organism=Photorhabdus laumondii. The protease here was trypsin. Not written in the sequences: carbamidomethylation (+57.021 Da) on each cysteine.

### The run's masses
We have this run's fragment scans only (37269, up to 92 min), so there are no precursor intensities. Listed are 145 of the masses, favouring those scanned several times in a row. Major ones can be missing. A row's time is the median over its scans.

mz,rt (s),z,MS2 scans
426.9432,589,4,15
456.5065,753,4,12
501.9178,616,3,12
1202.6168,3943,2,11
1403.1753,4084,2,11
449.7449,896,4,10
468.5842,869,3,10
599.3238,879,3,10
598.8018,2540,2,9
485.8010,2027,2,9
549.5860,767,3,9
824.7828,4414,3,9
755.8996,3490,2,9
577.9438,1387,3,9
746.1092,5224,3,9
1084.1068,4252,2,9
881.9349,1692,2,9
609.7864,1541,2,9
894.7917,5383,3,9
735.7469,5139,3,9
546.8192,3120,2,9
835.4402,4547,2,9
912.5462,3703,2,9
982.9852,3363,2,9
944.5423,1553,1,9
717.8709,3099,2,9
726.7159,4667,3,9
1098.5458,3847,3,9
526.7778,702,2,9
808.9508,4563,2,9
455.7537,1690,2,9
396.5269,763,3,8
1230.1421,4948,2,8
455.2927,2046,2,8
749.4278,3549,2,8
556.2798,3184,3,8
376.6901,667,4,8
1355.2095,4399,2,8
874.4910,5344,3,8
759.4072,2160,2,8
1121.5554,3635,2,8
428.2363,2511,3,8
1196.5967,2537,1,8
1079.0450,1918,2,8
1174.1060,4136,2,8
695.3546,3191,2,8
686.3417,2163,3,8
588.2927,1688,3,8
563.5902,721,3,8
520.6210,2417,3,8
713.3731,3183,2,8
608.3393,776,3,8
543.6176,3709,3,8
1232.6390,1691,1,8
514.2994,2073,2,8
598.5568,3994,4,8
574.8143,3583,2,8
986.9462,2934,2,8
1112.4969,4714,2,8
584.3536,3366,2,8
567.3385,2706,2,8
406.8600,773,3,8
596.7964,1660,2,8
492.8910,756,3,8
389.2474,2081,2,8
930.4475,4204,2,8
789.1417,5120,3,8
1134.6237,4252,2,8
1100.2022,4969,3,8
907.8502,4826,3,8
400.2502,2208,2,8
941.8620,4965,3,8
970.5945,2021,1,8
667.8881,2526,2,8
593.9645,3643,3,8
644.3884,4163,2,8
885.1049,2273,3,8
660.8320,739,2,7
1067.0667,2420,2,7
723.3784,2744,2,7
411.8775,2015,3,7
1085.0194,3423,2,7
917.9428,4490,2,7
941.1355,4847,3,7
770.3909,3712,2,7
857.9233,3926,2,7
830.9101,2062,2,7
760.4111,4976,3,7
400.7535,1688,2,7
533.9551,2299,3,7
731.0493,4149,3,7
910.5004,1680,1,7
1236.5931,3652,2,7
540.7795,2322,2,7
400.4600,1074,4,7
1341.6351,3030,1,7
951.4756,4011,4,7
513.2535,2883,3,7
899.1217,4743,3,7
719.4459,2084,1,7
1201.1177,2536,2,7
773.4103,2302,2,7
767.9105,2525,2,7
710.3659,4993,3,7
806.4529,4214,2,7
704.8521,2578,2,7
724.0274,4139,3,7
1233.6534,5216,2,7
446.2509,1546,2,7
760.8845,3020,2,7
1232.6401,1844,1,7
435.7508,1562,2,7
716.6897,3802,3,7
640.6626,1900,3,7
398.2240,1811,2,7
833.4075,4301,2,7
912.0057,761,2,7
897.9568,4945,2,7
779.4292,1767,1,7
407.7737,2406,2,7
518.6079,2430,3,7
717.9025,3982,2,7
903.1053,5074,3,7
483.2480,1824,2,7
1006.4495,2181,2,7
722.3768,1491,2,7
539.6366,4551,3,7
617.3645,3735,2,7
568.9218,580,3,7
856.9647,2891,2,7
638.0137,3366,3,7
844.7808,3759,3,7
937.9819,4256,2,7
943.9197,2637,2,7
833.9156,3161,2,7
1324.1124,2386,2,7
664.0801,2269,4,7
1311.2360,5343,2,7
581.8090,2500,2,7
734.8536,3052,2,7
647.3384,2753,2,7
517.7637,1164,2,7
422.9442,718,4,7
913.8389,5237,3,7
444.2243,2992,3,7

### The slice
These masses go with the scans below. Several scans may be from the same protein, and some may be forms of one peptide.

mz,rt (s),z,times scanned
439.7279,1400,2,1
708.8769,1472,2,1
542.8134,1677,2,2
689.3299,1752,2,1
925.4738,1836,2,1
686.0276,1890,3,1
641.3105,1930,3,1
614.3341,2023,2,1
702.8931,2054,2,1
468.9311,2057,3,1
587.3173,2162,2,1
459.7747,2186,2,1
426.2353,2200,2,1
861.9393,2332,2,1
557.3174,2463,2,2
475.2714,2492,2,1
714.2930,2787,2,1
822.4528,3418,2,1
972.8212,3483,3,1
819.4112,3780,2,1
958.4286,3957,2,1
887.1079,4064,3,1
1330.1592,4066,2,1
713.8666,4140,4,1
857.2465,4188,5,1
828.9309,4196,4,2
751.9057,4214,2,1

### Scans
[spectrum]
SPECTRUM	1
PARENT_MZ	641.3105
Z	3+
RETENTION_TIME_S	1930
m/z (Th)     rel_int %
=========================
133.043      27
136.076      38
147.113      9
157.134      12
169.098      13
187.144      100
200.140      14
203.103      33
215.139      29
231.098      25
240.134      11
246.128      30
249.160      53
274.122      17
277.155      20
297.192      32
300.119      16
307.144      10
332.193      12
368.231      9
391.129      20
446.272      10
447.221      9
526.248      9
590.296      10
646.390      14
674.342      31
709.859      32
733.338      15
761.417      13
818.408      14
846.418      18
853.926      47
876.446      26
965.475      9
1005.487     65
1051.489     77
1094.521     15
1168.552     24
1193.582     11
Possible sequences:
#1 TECIAPAKPGGGFDLTCK [0.90]
From: Tripartite tricarboxylate transporter substrate binding protein (GPY51_20350, A0A6L9JW36)
Peak labels:
1051.489	y10
203.103	a2
709.859	y14++
297.192	int. PAK
674.342	y13++
133.043	immonium C(cam)
231.098	b2
391.129	b3
846.418	y16++
240.134	int. APA
307.144	y2
590.296	y11++
526.248	y10++
368.231	int. APAK
147.113	y1

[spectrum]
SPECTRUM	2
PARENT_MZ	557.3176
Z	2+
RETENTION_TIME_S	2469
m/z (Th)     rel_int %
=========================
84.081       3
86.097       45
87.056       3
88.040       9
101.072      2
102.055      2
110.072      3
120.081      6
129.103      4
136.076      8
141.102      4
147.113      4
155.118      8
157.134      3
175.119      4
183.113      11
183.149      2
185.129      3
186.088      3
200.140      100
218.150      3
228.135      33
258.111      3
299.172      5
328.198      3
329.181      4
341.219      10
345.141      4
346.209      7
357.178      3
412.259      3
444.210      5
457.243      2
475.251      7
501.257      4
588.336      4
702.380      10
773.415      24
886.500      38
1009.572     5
Possible sequences:
#1 NILANLEQAK [0.99]
From: Long-chain-fatty-acid--CoA ligase (fadD, A0A6L9JQ03)
Peak labels:
200.140	a2
86.097	immonium L/I
886.500	y8
228.135	b2
773.415	y7
702.380	y6
341.219	b3
346.209	y3
475.251	y4
299.172	int. LAN
129.103	y1-H2O
329.181	y3-NH3
588.336	y5
147.113	y1
328.198	y3-H2O
186.088	int. AN
87.056	a1
84.081	immonium K-NH3
185.129	int. LA
357.178	int. NLE
157.134	int. LA-CO
218.150	y2
258.111	int. EQ
412.259	b4
457.243	y4-H2O
101.072	immonium Q
102.055	immonium E

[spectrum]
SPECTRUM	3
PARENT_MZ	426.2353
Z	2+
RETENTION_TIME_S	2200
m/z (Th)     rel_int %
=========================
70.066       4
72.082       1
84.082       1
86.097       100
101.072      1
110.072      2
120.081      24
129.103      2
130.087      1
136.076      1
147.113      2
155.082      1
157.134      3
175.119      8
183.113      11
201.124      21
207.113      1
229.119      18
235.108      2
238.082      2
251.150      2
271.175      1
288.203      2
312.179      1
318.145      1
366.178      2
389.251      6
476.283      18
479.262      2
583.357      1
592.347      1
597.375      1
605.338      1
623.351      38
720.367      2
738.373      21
Possible sequences:
#1 LDFSTLR [0.99]
From: Long-chain-fatty-acid--CoA ligase (fadD, A0A6L9JQ03)
Peak labels:
86.097	immonium L/I
623.351	y5
120.081	immonium F
738.373	y6
201.124	a2
476.283	y4
229.119	b2
175.119	y1
389.251	y3
235.108	int. FS
720.367	y6-H2O
288.203	y2
271.175	y2-NH3
207.113	int. FS-CO
312.179	y5++
605.338	y5-H2O

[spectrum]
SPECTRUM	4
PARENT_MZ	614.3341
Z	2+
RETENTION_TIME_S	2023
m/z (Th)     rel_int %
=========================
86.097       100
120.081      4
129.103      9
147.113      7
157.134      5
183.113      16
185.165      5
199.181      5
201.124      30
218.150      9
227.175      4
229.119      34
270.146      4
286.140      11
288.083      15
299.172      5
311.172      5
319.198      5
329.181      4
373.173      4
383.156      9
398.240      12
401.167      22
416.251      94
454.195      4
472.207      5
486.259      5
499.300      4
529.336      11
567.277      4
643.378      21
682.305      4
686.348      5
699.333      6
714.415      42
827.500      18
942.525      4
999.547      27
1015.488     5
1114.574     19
Possible sequences:
#1 LDGDLANIPTAK [0.99]
From: Tripartite tricarboxylate transporter substrate binding protein (GPY51_20350, A0A6L9JW36)
Peak labels:
86.097	immonium L/I
416.251	y4
714.415	y7
229.119	b2
201.124	a2
999.547	y10
401.167	b4
643.378	y6
1114.574	y11
827.500	y8
288.083	int. DGD
398.240	y4-H2O
286.140	b3
529.336	y5
383.156	b4-H2O
129.103	y1-H2O
218.150	y2
147.113	y1
699.333	b7
299.172	int. LAN
319.198	y3
270.146	int. PTA
942.525	y9
567.277	b6-H2O
373.173	a4
682.305	b7-NH3

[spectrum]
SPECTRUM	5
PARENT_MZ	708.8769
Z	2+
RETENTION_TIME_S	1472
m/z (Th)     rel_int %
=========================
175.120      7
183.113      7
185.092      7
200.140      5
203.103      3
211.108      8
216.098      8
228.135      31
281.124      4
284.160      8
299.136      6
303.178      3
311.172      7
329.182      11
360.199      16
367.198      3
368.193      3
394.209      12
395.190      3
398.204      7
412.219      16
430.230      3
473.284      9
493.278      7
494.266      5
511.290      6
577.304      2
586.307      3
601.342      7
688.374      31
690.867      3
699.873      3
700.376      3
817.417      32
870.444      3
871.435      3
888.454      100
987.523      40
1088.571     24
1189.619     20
Possible sequences:
#1 LNTTVAESQLGQR [0.99]
From: Pseudouridine synthase (rluD, A0A6L9JLH2)
Peak labels:
888.454	y8
987.523	y9
817.417	y7
228.135	b2
688.374	y6
1088.571	y10
1189.619	y11
360.199	y3
412.219	b4-H2O
329.182	b3
473.284	y4
216.098	int. NT
211.108	b2-NH3
311.172	b3-H2O
175.120	y1
185.092	int. TT-H2O
601.342	y5
511.290	b5-H2O
494.266	y9++
200.140	a2
203.103	int. TT
430.230	b4
700.376	precursor-H2O++ M+1
870.444	y8-H2O
303.178	y2
871.435	y8-NH3
699.873	precursor-H2O++
586.307	y11-H2O++

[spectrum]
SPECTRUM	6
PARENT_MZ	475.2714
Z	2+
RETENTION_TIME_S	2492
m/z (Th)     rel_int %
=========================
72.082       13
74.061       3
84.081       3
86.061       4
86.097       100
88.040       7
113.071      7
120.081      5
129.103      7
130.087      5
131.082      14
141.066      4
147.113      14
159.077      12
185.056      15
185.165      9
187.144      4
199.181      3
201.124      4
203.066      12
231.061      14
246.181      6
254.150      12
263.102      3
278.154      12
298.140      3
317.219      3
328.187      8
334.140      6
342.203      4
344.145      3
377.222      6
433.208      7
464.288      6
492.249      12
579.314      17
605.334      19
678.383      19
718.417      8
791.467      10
Possible sequences:
#1 GTLVDFAVK [0.99]
From: Long-chain-fatty-acid--CoA ligase (fadD, A0A6L9JQ03)
Peak labels:
86.097	immonium L/I
678.383	y6
579.314	y5
147.113	y1
131.082	a2
72.082	immonium V
159.077	b2
254.150	b3-H2O
791.467	y7
328.187	int. LVD
129.103	y1-H2O
88.040	immonium D
433.208	int. VDFA
464.288	y4
334.140	int. DFA
246.181	y2
130.087	y1-NH3
120.081	immonium F
141.066	b2-H2O
74.061	immonium T
84.081	immonium K-NH3
317.219	y3
263.102	int. DF
Apparently also in the isolation window: DDIIDVMK, charge 2, m/z 474.74; its peaks: b2 231.061, y2 278.154, b3 344.145, y3 377.222, y4 492.249, y5 605.334, y6 718.417

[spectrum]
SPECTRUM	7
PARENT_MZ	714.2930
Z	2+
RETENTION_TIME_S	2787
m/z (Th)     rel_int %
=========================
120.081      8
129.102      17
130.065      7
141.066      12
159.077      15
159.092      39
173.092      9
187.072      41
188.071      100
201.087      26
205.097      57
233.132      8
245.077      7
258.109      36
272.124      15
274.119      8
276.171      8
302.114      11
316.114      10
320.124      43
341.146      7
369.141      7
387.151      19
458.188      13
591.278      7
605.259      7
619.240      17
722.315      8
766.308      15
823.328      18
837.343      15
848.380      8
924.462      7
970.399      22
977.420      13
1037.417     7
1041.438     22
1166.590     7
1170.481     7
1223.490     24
Possible sequences:
#1 ADAEAFKDEMDW [0.99]
From: Pseudouridine synthase (rluD, A0A6L9JLH2)
Peak labels:
205.097	y1
320.124	y2
187.072	b2
159.092	immonium W
258.109	b3
201.087	int. AE
1223.490	b11
1041.438	y8
970.399	y7
387.151	b4
823.328	y6
272.124	int. AEA
159.077	a2
977.420	b9
458.188	b5
302.114	y2-H2O
316.114	int. DAE
173.092	int. AE-CO
120.081	immonium F
276.171	int. FK
848.380	b8
369.141	b4-H2O
605.259	b6
1170.481	y9
245.077	int. DE

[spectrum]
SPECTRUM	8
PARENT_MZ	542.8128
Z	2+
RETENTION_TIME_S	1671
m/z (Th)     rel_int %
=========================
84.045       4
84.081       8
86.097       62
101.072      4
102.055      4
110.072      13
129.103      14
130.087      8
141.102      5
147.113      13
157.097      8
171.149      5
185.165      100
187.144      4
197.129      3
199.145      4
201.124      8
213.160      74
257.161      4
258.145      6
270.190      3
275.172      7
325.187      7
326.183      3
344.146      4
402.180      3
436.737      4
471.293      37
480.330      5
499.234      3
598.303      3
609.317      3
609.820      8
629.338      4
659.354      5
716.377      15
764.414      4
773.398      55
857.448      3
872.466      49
Possible sequences:
#1 LVVGGGMPVQK [0.99]
From: Long-chain-fatty-acid--CoA ligase (fadD, A0A6L9JQ03)
Peak labels:
185.165	a2
213.160	b2
86.097	immonium L/I
773.398	y8
872.466	y9
471.293	y4
716.377	y7
129.103	y1-H2O
147.113	y1
84.081	immonium K-NH3
157.097	int. VG
130.087	y1-NH3
275.172	y2
325.187	int. PVQ
258.145	y2-NH3
171.149	int. VV-CO
659.354	y6
101.072	immonium Q
84.045	immonium Q-NH3
257.161	y2-H2O
436.737	y9++
199.145	int. VV
197.129	int. PV

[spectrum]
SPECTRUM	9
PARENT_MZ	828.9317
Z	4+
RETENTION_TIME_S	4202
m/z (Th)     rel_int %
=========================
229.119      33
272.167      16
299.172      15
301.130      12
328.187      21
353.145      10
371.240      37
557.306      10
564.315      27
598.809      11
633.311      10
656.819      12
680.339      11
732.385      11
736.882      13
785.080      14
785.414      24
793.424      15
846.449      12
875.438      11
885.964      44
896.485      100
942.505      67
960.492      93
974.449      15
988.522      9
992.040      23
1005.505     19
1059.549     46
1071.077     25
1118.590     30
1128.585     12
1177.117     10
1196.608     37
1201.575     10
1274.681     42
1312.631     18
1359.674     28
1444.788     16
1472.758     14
Possible sequences:
#1 DLVVHPGAGNPDGTVLNALLYHYPEIADVPR [0.99]
From: Pseudouridine synthase (rluD, A0A6L9JLH2)
Peak labels:
896.485	y8
960.492	b10
942.505	y16++
1059.549	y9
885.964	y15++
371.240	y3
1196.608	y10
229.119	b2
1118.590	b22-H2O++
1359.674	y11
564.315	b5
1071.077	y19++
785.414	y21+++ M+1
992.040	y17++
328.187	b3
1312.631	b14-H2O
793.424	y13++
299.172	int. LNA
1472.758	y12
785.080	y21+++
736.882	y12++
1128.585	y20++
846.449	b9
301.130	int. YH
656.819	b14-H2O++
598.809	y10++
680.339	y11++
1177.117	y21++
557.306	y5

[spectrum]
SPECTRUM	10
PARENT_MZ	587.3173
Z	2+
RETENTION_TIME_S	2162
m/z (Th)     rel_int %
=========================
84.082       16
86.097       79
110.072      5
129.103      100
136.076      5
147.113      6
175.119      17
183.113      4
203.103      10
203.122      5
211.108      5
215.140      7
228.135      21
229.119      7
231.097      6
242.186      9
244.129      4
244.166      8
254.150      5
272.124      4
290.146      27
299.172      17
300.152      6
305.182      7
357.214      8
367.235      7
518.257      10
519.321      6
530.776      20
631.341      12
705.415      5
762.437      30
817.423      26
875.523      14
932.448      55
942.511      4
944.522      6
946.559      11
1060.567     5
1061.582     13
Possible sequences:
#1 IKDWILDDR [0.99]
From: Pseudouridine synthase (rluD, A0A6L9JLH2)
Peak labels:
86.097	immonium L/I
932.448	y7
290.146	y2
817.423	y6
530.776	y8++
175.119	y1
84.082	immonium K-NH3
631.341	y5
518.257	y4
242.186	b2
357.214	b3
229.119	int. LD
244.129	int. KD
Apparently also in the isolation window: INALGSVTIASK, charge 2, m/z 587.35; its peaks: y1 147.113, b2 228.135, b3 299.172, y3 305.182, y5 519.321, y7 705.415, y8 762.437, y9 875.523, y10 946.559

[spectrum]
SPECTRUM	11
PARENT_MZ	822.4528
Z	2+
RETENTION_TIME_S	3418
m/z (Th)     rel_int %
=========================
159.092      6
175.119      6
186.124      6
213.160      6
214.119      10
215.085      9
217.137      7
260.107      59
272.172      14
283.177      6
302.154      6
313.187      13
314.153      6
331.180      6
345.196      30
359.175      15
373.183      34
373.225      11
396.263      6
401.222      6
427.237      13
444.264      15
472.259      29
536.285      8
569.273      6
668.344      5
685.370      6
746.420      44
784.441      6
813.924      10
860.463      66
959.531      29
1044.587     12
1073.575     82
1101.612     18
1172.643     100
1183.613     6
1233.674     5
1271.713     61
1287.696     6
Possible sequences:
#1 AGMIVVNVNPLYTPR [0.99]
From: Long-chain-fatty-acid--CoA ligase (fadD, A0A6L9JQ03)
Peak labels:
1172.643	y10
1073.575	y9
860.463	y7
260.107	b3
746.420	y6
472.259	b5
959.531	y8
444.264	a5
272.172	y2
313.187	int. VVN
427.237	int. VNVN
214.119	int. VN
536.285	y4
685.370	b7
213.160	int. IV
186.124	int. VN-CO
302.154	int. GMI
401.222	int. GMIV
175.119	y1
784.441	b8
668.344	b7-NH3

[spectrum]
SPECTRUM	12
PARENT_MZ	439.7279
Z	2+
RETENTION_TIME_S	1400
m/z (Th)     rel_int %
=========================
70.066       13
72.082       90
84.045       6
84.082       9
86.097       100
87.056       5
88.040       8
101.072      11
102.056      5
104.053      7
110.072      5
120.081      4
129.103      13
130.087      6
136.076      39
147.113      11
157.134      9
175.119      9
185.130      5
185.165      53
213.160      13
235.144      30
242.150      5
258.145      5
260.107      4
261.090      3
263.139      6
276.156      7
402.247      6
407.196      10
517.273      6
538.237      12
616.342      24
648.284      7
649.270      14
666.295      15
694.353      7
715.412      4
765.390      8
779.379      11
Possible sequences:
#1 VLQMMEK [0.99]
From: Dipeptide ABC transporter ATP-binding protein (GPY51_08050, A0A6L9JQS0)
Peak labels:
86.097	immonium L/I
72.082	immonium V
185.165	a2
666.295	y5
649.270	y5-NH3
129.103	y1-H2O
213.160	b2
538.237	y4
779.379	y6
147.113	y1
101.072	immonium Q
407.196	y3
84.082	immonium K-NH3
648.284	y5-H2O
104.053	immonium M
276.156	y2
84.045	immonium E-H2O
130.087	y1-NH3
258.145	y2-H2O
242.150	int. LQ
102.056	immonium E
260.107	int. QM
261.090	int. ME

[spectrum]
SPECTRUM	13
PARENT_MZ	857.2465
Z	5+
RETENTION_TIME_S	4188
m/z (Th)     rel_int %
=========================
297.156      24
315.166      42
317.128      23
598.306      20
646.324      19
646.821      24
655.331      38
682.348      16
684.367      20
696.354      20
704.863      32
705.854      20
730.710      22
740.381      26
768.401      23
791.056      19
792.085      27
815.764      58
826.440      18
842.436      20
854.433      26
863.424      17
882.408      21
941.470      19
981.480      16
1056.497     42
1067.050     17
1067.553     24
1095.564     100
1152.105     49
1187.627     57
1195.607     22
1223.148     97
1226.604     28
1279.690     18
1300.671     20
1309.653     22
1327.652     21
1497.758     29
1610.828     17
Possible sequences: no peptide assigned

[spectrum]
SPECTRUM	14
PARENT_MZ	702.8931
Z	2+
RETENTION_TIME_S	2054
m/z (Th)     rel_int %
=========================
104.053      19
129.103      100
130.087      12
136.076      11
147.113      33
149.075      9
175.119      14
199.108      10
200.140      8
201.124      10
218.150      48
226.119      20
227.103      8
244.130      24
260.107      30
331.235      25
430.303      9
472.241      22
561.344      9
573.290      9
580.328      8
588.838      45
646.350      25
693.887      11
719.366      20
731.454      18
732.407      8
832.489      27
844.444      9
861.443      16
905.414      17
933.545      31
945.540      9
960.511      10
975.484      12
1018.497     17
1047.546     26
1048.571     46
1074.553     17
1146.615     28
Possible sequences:
#1 LDKDTTGLMVIAK [0.99]
From: Pseudouridine synthase (rluD, A0A6L9JLH2)
Peak labels:
129.103	y1-H2O
218.150	y2
1048.571	y10
588.838	y11++
147.113	y1
933.545	y9
331.235	y3
646.350	y12++
244.130	int. DK
472.241	b4
104.053	immonium M
731.454	y7
1074.553	b10
130.087	y1-NH3
975.484	b9
693.887	precursor-H2O++
201.124	a2
573.290	b5
430.303	y4
844.444	b8
561.344	y5
200.140	y2-H2O
580.328	y11-NH3++

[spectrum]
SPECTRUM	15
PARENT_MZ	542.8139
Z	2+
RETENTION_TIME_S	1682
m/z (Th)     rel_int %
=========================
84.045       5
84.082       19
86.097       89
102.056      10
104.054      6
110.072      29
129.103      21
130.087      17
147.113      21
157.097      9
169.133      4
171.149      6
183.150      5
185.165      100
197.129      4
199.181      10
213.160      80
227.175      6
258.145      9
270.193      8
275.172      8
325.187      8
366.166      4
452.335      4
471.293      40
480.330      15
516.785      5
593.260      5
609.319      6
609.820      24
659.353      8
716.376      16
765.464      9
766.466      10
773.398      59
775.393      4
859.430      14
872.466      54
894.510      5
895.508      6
Same precursor as scan 8 and at about the same time. Recurring here: that scan's b2, y1, y2, y4, y6, y7, y8 and y9.
Possible sequences:
#1 LVVGGGMPVQK [0.99]
From: Long-chain-fatty-acid--CoA ligase (fadD, A0A6L9JQ03)
Peak labels:
185.165	a2
86.097	immonium L/I
213.160	b2
773.398	y8
872.466	y9
471.293	y4
147.113	y1
129.103	y1-H2O
84.082	immonium K-NH3
130.087	y1-NH3
716.376	y7
258.145	y2-NH3
157.097	int. VG
325.187	int. PVQ
275.172	y2
659.353	y6
104.054	immonium M
84.045	immonium Q-NH3
197.129	int. PV
169.133	int. PV-CO
Apparently also in the isolation window: RIPIIGDEHADMEK, charge 3, m/z 541.94; its peaks: b2 270.193, b4 480.330, y5 593.260, b7 765.464, b8 894.510

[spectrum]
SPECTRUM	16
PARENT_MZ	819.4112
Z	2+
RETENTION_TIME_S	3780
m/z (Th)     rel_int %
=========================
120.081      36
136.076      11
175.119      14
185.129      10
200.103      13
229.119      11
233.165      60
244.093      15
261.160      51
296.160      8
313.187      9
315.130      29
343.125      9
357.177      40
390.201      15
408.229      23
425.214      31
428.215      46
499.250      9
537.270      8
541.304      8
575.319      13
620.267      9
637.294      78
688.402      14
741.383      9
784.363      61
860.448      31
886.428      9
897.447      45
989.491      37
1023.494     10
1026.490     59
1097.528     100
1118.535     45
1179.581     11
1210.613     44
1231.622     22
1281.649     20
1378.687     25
Possible sequences:
#1 LDQALAELFPDYSR [0.99]
From: Pseudouridine synthase (rluD, A0A6L9JLH2)
Peak labels:
1097.528	y9
637.294	y5
784.363	y6
1026.490	y8
428.215	b4
897.447	y7
1210.613	y10
357.177	b3
120.081	immonium F
425.214	y3
315.130	int. DQA
1281.649	y11
244.093	int. DQ
390.201	int. ELF
175.119	y1
200.103	int. QA
229.119	b2
136.076	immonium Y
185.129	int. AL
620.267	y5-NH3
741.383	b7
313.187	int. QAL
541.304	b5
Apparently also in the isolation window: FIFLEEGDIAEVTR, charge 2, m/z 819.92; its peaks: b2 261.160, b3 408.229, y5 575.319, y6 688.402, y8 860.448, y9 989.491, y10 1118.535, y11 1231.622, y12 1378.687

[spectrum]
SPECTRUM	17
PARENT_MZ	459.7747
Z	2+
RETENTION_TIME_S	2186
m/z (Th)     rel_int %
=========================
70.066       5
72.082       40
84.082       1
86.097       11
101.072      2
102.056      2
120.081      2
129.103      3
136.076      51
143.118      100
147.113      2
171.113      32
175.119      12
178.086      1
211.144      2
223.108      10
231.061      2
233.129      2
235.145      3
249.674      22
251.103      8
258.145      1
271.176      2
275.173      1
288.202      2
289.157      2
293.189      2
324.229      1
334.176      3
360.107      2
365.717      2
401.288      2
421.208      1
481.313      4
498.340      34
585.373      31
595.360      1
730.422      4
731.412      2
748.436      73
Possible sequences:
#1 AVYSPLLR [0.99]
From: Long-chain-fatty-acid--CoA ligase (fadD, A0A6L9JQ03)
Peak labels:
143.118	a2
748.436	y6
136.076	immonium Y
72.082	immonium V
498.340	y4
171.113	b2
585.373	y5
249.674	y4++
175.119	y1
86.097	immonium L/I
223.108	int. YS-CO
251.103	int. YS
70.066	immonium P
481.313	y4-NH3
730.422	y6-H2O
334.176	b3
731.412	y6-NH3
401.288	y3
211.144	int. PL
271.176	y2-NH3
288.202	y2
293.189	y5++
365.717	y6-H2O++
421.208	b4
324.229	int. PLL

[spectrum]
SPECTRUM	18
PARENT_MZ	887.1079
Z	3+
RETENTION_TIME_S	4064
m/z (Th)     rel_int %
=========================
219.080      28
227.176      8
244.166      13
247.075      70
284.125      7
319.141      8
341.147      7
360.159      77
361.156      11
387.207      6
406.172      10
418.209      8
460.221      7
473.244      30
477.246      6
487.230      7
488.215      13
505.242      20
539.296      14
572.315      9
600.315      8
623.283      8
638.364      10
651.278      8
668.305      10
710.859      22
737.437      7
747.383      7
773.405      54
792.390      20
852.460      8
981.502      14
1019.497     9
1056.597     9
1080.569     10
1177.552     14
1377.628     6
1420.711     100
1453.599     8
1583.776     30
Possible sequences:
#1 DMILVSGFNVYPNEVEDVVSAHPK [0.99]
From: Long-chain-fatty-acid--CoA ligase (fadD, A0A6L9JQ03)
Peak labels:
1420.711	y13
360.159	b3
247.075	b2
1583.776	y14
473.244	b4
219.080	a2
710.859	y13++
792.390	y14++
981.502	y9
539.296	y5
244.166	y2
361.156	b3 M+1
1080.569	y10
638.364	y6
406.172	int. SGFN
572.315	b5
852.460	y8
319.141	int. GFN
418.209	int. GFNV
227.176	int. IL
341.147	int. PNE
737.437	y7
Apparently also in the isolation window: HVSYLFTGNWNGPEGLIPSDDVLK, charge 3, m/z 886.78; its peaks: b4 487.230, b5 600.315, b6 747.383, y7 773.405, b9 1019.497, y10 1056.597

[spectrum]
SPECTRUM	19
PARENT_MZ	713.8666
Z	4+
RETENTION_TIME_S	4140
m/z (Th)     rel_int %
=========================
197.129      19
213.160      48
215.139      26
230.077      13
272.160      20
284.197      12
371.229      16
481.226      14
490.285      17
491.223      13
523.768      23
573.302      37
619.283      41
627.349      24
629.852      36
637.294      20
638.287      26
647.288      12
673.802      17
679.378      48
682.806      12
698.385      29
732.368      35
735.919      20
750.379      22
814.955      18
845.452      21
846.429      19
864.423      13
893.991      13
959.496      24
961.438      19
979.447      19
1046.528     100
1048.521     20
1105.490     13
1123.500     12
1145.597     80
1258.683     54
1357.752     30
Possible sequences:
#1 ELEHQLNDSGTSAIVIVSNFAHTLEK [0.99]
From: Long-chain-fatty-acid--CoA ligase (fadD, A0A6L9JQ03)
Peak labels:
1046.528	y9
1145.597	y10
1258.683	y11
213.160	int. IV
679.378	y12++
619.283	b5-H2O
573.302	y10++
732.368	b6-H2O
1357.752	y12
698.385	y6
215.139	a2
959.496	y8
627.349	y5
523.768	y9++
750.379	b6
845.452	y7
735.919	y13++
637.294	b5
272.160	int. SAI
961.438	b8-H2O
979.447	b8
814.955	y15++
490.285	y4
371.229	y3-H2O
481.226	b8-H2O++
864.423	b7
491.223	b4-H2O
893.991	y17++
230.077	int. ND
1105.490	b10-H2O
284.197	int. AIV
682.806	b13-H2O++
647.288	b12-H2O++
1123.500	b10

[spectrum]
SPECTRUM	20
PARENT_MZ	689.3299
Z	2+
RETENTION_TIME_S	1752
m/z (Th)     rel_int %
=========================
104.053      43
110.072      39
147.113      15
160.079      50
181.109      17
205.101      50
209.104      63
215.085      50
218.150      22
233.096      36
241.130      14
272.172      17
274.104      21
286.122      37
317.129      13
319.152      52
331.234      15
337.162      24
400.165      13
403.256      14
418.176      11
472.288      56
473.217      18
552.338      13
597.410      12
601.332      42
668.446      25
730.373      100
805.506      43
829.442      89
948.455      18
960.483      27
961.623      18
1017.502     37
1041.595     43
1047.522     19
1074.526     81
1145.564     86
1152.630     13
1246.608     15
Possible sequences:
#1 MTAGGMVEEPISR [0.99]
From: Pseudouridine synthase (rluD, A0A6L9JLH2)
Peak labels:
730.373	y6
829.442	y7
1145.564	y11
1074.526	y10
472.288	y4
215.085	b2-H2O
205.101	a2
104.053	immonium M
601.332	y5
286.122	b3-H2O
1017.502	y9
233.096	b2
960.483	y8
1246.608	y12
400.165	b5-H2O
317.129	int. AGGM
418.176	b5
Apparently also in the isolation window: HAQPNTLDAVLAK, charge 2, m/z 689.38; its peaks: y1 147.113, b2 209.104, y2 218.150, y3 331.234, b3 337.162, b9 948.455, y10 1041.595, b10 1047.522

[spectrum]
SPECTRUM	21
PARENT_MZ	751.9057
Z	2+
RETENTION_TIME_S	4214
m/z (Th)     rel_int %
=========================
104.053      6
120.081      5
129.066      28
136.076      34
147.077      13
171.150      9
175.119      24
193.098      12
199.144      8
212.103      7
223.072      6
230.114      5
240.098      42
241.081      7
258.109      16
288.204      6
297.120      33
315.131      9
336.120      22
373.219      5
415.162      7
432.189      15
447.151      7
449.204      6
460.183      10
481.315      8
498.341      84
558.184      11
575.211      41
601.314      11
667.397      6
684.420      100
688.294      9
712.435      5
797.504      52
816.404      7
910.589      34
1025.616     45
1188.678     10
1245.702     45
Possible sequences:
#1 EQGYDLIWPIIR [0.99]
From: Tripartite tricarboxylate transporter substrate binding protein (GPY51_20350, A0A6L9JW36)
Peak labels:
684.420	y5
498.341	y4
797.504	y6
1025.616	y8
1245.702	y10
240.098	b2-H2O
575.211	b5-H2O
910.589	y7
136.076	immonium Y
297.120	b3-H2O
175.119	y1
336.120	int. GYD
258.109	b2
460.183	b4-H2O
1188.678	y9
688.294	b6-H2O
315.131	b3
481.315	y4-NH3
241.081	b2-NH3
667.397	y5-NH3
449.204	int. GYDL
288.204	y2
230.114	a2

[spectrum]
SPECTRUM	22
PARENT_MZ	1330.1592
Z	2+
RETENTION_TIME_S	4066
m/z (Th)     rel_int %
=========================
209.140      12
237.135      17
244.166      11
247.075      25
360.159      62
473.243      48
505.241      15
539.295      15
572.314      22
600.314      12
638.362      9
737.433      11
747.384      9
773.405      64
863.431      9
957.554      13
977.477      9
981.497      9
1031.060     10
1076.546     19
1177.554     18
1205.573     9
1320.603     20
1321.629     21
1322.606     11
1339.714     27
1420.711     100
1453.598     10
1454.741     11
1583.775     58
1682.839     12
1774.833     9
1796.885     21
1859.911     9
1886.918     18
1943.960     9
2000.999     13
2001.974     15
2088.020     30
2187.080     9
Same neutral mass as scan 18, at another charge and at about the same time. Shared peaks include scan 18's b5, y2, y5, y6, y7, y9, y13 and y14.
Possible sequences:
#1 DMILVSGFNVYPNEVEDVVSAHPK [0.99]
From: Long-chain-fatty-acid--CoA ligase (fadD, A0A6L9JQ03)
Peak labels:
1420.711	y13
360.159	b3
1583.775	y14
473.243	b4
2088.020	y19
247.075	b2
572.314	b5
1796.885	y16
1076.546	b10
539.295	y5
1682.839	y15
737.433	y7
244.166	y2
981.497	y9
638.362	y6
977.477	b9
863.431	b8
2187.080	y20
1943.960	y17
Apparently also in the isolation window: HVSYLFTGNWNGPEGLIPSDDVLK, charge 2, m/z 1329.67; its peaks: b2 237.135, b5 600.314, b6 747.384, y7 773.405, b10 1205.573, y13 1339.714

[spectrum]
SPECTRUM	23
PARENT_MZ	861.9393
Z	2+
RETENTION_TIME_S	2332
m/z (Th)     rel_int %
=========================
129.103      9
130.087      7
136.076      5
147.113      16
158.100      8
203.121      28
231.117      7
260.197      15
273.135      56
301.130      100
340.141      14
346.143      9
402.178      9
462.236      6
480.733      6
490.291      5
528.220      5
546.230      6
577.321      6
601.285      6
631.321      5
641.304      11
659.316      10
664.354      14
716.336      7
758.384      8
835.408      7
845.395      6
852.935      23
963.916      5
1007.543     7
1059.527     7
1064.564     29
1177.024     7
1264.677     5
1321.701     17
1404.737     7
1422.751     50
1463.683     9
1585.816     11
Possible sequences:
#1 HYTGSIGFPVSSTEIK [0.99]
From: Long-chain-fatty-acid--CoA ligase (fadD, A0A6L9JQ03)
Peak labels:
301.130	b2
273.135	a2
1422.751	y14
1064.564	y10
852.935	precursor-H2O++
1321.701	y13
147.113	y1
260.197	y2
664.354	y6
1585.816	y15
641.304	b6-H2O
659.316	b6
402.178	b3
1463.683	b14
129.103	y1-H2O
130.087	y1-NH3
1059.527	b10
716.336	b7
1007.543	y9
1404.737	y14-H2O
845.395	b8-H2O
546.230	b5
601.285	int. PVSSTE
577.321	y5
480.733	b9++
528.220	b5-H2O
136.076	immonium Y
1264.677	y12
490.291	y4
631.321	a6

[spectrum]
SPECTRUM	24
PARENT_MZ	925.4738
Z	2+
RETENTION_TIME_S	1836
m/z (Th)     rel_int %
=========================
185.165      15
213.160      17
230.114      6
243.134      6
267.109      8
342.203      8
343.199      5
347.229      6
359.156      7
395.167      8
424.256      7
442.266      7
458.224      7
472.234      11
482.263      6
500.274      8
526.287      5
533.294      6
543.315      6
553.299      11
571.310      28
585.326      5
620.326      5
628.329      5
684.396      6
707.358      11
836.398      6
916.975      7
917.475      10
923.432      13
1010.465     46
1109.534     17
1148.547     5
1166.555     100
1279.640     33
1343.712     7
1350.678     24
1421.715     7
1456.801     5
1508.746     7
Possible sequences:
#1 VLESAAIGVSSESSGETVK [0.99]
From: Long-chain-fatty-acid--CoA ligase (fadD, A0A6L9JQ03)
Peak labels:
1166.555	y12
1010.465	y10
1279.640	y13
571.310	b6
1350.678	y14
1109.534	y11
213.160	b2
185.165	a2
923.432	y9
553.299	b6-H2O
707.358	y7
500.274	b5
342.203	b3
1421.715	y15
1508.746	y16
359.156	int. ESAA
243.134	int. LE
230.114	int. SAA
543.315	a6
347.229	y3
482.263	b5-H2O
684.396	b7
836.398	y8
533.294	y5
343.199	int. SAAI
620.326	y6
1148.547	y12-H2O

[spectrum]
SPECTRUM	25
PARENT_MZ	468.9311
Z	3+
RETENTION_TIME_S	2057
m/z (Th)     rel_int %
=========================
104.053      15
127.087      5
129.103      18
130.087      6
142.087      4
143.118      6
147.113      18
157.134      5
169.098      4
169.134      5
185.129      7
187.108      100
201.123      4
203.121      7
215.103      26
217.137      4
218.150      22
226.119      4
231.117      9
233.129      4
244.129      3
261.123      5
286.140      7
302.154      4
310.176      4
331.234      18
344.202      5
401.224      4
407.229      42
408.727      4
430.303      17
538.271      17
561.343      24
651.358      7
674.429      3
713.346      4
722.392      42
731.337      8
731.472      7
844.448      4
The same neutral mass as scan 14, in a different charge state and at about the same time. Shared peaks include scan 14's b8, y1, y2, y3, y4 and y5.
Possible sequences:
#1 LDKDTTGLMVIAK [0.99]
From: Pseudouridine synthase (rluD, A0A6L9JLH2)
Peak labels:
561.343	y5
218.150	y2
147.113	y1
129.103	y1-H2O
331.234	y3
430.303	y4
104.053	immonium M
130.087	y1-NH3
344.202	int. LMV
201.123	a2
713.346	b7-H2O
302.154	int. GLM
844.448	b8
401.224	int. GLMV
674.429	y6
Apparently also in the isolation window: DVAIMPYK, charge 2, m/z 468.75; its peaks: b2 215.103, b3 286.140, y2 310.176, y3 407.229, y4 538.271, y5 651.358, y6 722.392

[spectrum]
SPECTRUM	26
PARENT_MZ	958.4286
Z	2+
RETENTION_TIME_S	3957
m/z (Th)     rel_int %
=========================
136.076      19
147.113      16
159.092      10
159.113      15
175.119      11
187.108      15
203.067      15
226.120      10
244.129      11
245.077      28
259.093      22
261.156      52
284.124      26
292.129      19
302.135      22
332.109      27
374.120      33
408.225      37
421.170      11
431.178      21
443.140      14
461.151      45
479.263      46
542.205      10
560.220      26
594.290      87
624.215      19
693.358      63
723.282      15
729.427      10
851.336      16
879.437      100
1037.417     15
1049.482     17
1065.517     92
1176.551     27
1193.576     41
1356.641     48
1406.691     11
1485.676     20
Possible sequences:
#1 VSDEEYQWWVDAFNK [0.99]
From: Tripartite tricarboxylate transporter substrate binding protein (GPY51_20350, A0A6L9JW36)
Peak labels:
879.437	y7
1065.517	y8
594.290	y5
693.358	y6
261.156	y2
1356.641	y10
479.263	y4
461.151	int. SDEE
1193.576	y9
408.225	y3
374.120	int. DEE
245.077	int. DE
332.109	int. SDE
1176.551	y9-NH3
560.220	b5
284.124	b3-H2O
302.135	b3
259.093	int. EE
431.178	b4
1485.676	y11
292.129	int. YQ
136.076	immonium Y
147.113	y1
851.336	b7
203.067	int. SD
187.108	b2
723.282	b6
1037.417	b8
159.113	a2
244.129	y2-NH3
421.170	int. EYQ
159.092	immonium W
542.205	b5-H2O

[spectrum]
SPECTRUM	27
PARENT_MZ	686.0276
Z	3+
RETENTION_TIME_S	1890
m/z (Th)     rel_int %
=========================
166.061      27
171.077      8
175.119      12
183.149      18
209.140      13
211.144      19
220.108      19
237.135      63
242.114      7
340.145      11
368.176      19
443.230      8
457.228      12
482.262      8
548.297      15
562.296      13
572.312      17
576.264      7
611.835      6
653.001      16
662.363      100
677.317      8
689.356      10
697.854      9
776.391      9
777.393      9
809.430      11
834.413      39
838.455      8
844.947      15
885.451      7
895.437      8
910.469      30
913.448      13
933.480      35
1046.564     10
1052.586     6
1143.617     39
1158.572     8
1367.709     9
Possible sequences:
#1 VHMAHISHPLVGDPLYGGR [0.90]
From: Pseudouridine synthase (rluD, A0A6L9JLH2)
Peak labels:
662.363	y6
237.135	b2
834.413	y8
1143.617	y11
933.480	y9
910.469	y17++
368.176	b3
211.144	int. PL
220.108	b4++
183.149	int. PL-CO
572.312	y11++
653.001	y18+++
844.947	y16++
562.296	b10++
913.448	b8
209.140	a2
175.119	y1
457.228	b8++
809.430	y15++
340.145	int. HMA
689.356	b6
1046.564	y10
697.854	b13++
1367.709	y13
777.393	y7
776.391	b7
482.262	int. PLVGD
895.437	b8-H2O
885.451	a8
611.835	b11++

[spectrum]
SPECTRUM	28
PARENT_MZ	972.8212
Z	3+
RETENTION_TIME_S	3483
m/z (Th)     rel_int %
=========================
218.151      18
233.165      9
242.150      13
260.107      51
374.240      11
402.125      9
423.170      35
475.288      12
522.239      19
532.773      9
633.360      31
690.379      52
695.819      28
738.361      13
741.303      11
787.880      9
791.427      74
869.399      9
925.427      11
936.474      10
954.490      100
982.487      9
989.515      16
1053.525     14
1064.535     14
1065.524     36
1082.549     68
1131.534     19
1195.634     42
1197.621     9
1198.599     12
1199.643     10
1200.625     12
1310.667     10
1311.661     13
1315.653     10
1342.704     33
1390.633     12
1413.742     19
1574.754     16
Possible sequences:
#1 MQYVKPEIN[Deamidated]GNDLAFLQYTGGTTGVAK [0.80]
#2 MQYVKPEINGN[Deamidated]DLAFLQYTGGTTGVAK [0.15]
From: Long-chain-fatty-acid--CoA ligase (fadD, A0A6L9JQ03)
Peak labels, assuming the first:
954.490	y10
791.427	y9
1082.549	y11
690.379	y8
260.107	b2
1195.634	y12
1065.524	y11-NH3
423.170	b3
1342.704	y13
633.360	y7
695.819	b12++
1413.742	y14
522.239	b4
218.151	y2
1574.754	b14
989.515	b8
1064.535	y11-H2O
242.150	int. LQ
1390.633	b12
475.288	y5
374.240	y4
936.474	y10-H2O
402.125	int. N[Deamidated]GND
532.773	y11-H2O++
787.880	b14++

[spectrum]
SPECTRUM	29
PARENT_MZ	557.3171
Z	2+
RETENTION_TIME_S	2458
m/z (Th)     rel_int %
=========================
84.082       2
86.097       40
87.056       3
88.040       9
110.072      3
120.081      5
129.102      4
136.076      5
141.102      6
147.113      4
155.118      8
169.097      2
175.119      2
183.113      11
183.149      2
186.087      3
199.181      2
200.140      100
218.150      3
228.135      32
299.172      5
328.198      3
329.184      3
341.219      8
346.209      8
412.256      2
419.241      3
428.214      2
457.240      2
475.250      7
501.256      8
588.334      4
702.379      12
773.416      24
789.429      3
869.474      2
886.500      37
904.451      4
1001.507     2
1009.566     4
Same precursor as scan 2 and at about the same time. Recurring here: that scan's y1, y2, y3, y4, y5, y6, y7 and y8.
Possible sequences:
#1 NILANLEQAK [0.99]
From: Long-chain-fatty-acid--CoA ligase (fadD, A0A6L9JQ03)
Peak labels:
200.140	a2
86.097	immonium L/I
886.500	y8
228.135	b2
773.416	y7
702.379	y6
341.219	b3
346.209	y3
475.250	y4
299.172	int. LAN
147.113	y1
129.102	y1-H2O
588.334	y5
87.056	a1
329.184	y3-NH3
328.198	y3-H2O
186.087	int. AN
218.150	y2
412.256	b4
84.082	immonium K-NH3
457.240	y4-H2O
869.474	y8-NH3
428.214	int. ANLE
Apparently also in the isolation window: IPDGDVVPFR, charge 2, m/z 557.80; its peaks: y1 175.119, y3 419.241, y7 789.429, y8 904.451, y9 1001.507

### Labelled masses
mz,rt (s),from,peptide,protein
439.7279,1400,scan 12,VLQMMEK,Dipeptide ABC transporter ATP-binding protein (A0A6L9JQS0)
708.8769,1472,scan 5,LNTTVAESQLGQR,rluD
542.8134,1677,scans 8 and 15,LVVGGGMPVQK,fadD
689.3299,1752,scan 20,MTAGGMVEEPISR,rluD
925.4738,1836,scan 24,VLESAAIGVSSESSGETVK,fadD
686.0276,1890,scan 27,VHMAHISHPLVGDPLYGGR,rluD
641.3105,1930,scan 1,TECIAPAKPGGGFDLTCK,Tripartite tricarboxylate transporter substrate binding protein (A0A6L9JW36)
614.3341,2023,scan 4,LDGDLANIPTAK,Tripartite tricarboxylate transporter substrate binding protein (A0A6L9JW36)
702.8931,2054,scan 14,LDKDTTGLMVIAK,rluD
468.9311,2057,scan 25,LDKDTTGLMVIAK,rluD
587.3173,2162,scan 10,IKDWILDDR,rluD
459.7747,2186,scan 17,AVYSPLLR,fadD
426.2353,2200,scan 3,LDFSTLR,fadD
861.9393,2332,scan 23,HYTGSIGFPVSSTEIK,fadD
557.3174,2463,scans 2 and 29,NILANLEQAK,fadD
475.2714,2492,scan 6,GTLVDFAVK,fadD
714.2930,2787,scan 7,ADAEAFKDEMDW,rluD
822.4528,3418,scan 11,AGMIVVNVNPLYTPR,fadD
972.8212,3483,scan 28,MQYVKPEIN[Deamidated]GNDLAFLQYTGGTTGVAK (site uncertain),fadD
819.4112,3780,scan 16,LDQALAELFPDYSR,rluD
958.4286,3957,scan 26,VSDEEYQWWVDAFNK,Tripartite tricarboxylate transporter substrate binding protein (A0A6L9JW36)
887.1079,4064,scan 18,DMILVSGFNVYPNEVEDVVSAHPK,fadD
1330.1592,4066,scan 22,DMILVSGFNVYPNEVEDVVSAHPK,fadD
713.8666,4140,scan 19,ELEHQLNDSGTSAIVIVSNFAHTLEK,fadD
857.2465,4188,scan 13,unknown,-
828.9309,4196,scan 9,DLVVHPGAGNPDGTVLNALLYHYPEIADVPR,rluD
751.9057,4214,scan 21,EQGYDLIWPIIR,Tripartite tricarboxylate transporter substrate binding protein (A0A6L9JW36)

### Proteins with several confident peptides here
- Scans 1, 4, 21 and 26: 4 peptides of Tripartite tricarboxylate transporter substrate binding protein (GPY51_20350, A0A6L9JW36). These scans cover residues 30-47, 233-256 and 264-278 of its 326 residues.
- Scans 2, 3, 6, 8, 11, 15, 17, 18, 19, 22, 23, 24, 28 and 29: 11 peptides of Long-chain-fatty-acid--CoA ligase (fadD, A0A6L9JQ03). These scans cover residues 97-137, 161-169, 196-222, 230-247, 322-339, 375-390 and 456-498 of its 560 residues.
- Scans 5, 7, 9, 10, 14, 16, 20, 25 and 27: 8 peptides of Pseudouridine synthase (rluD, A0A6L9JLH2). These scans cover residues 7-33, 36-44, 101-131, 138-150, 179-191, 238-256 and 314-325 of its 325 residues.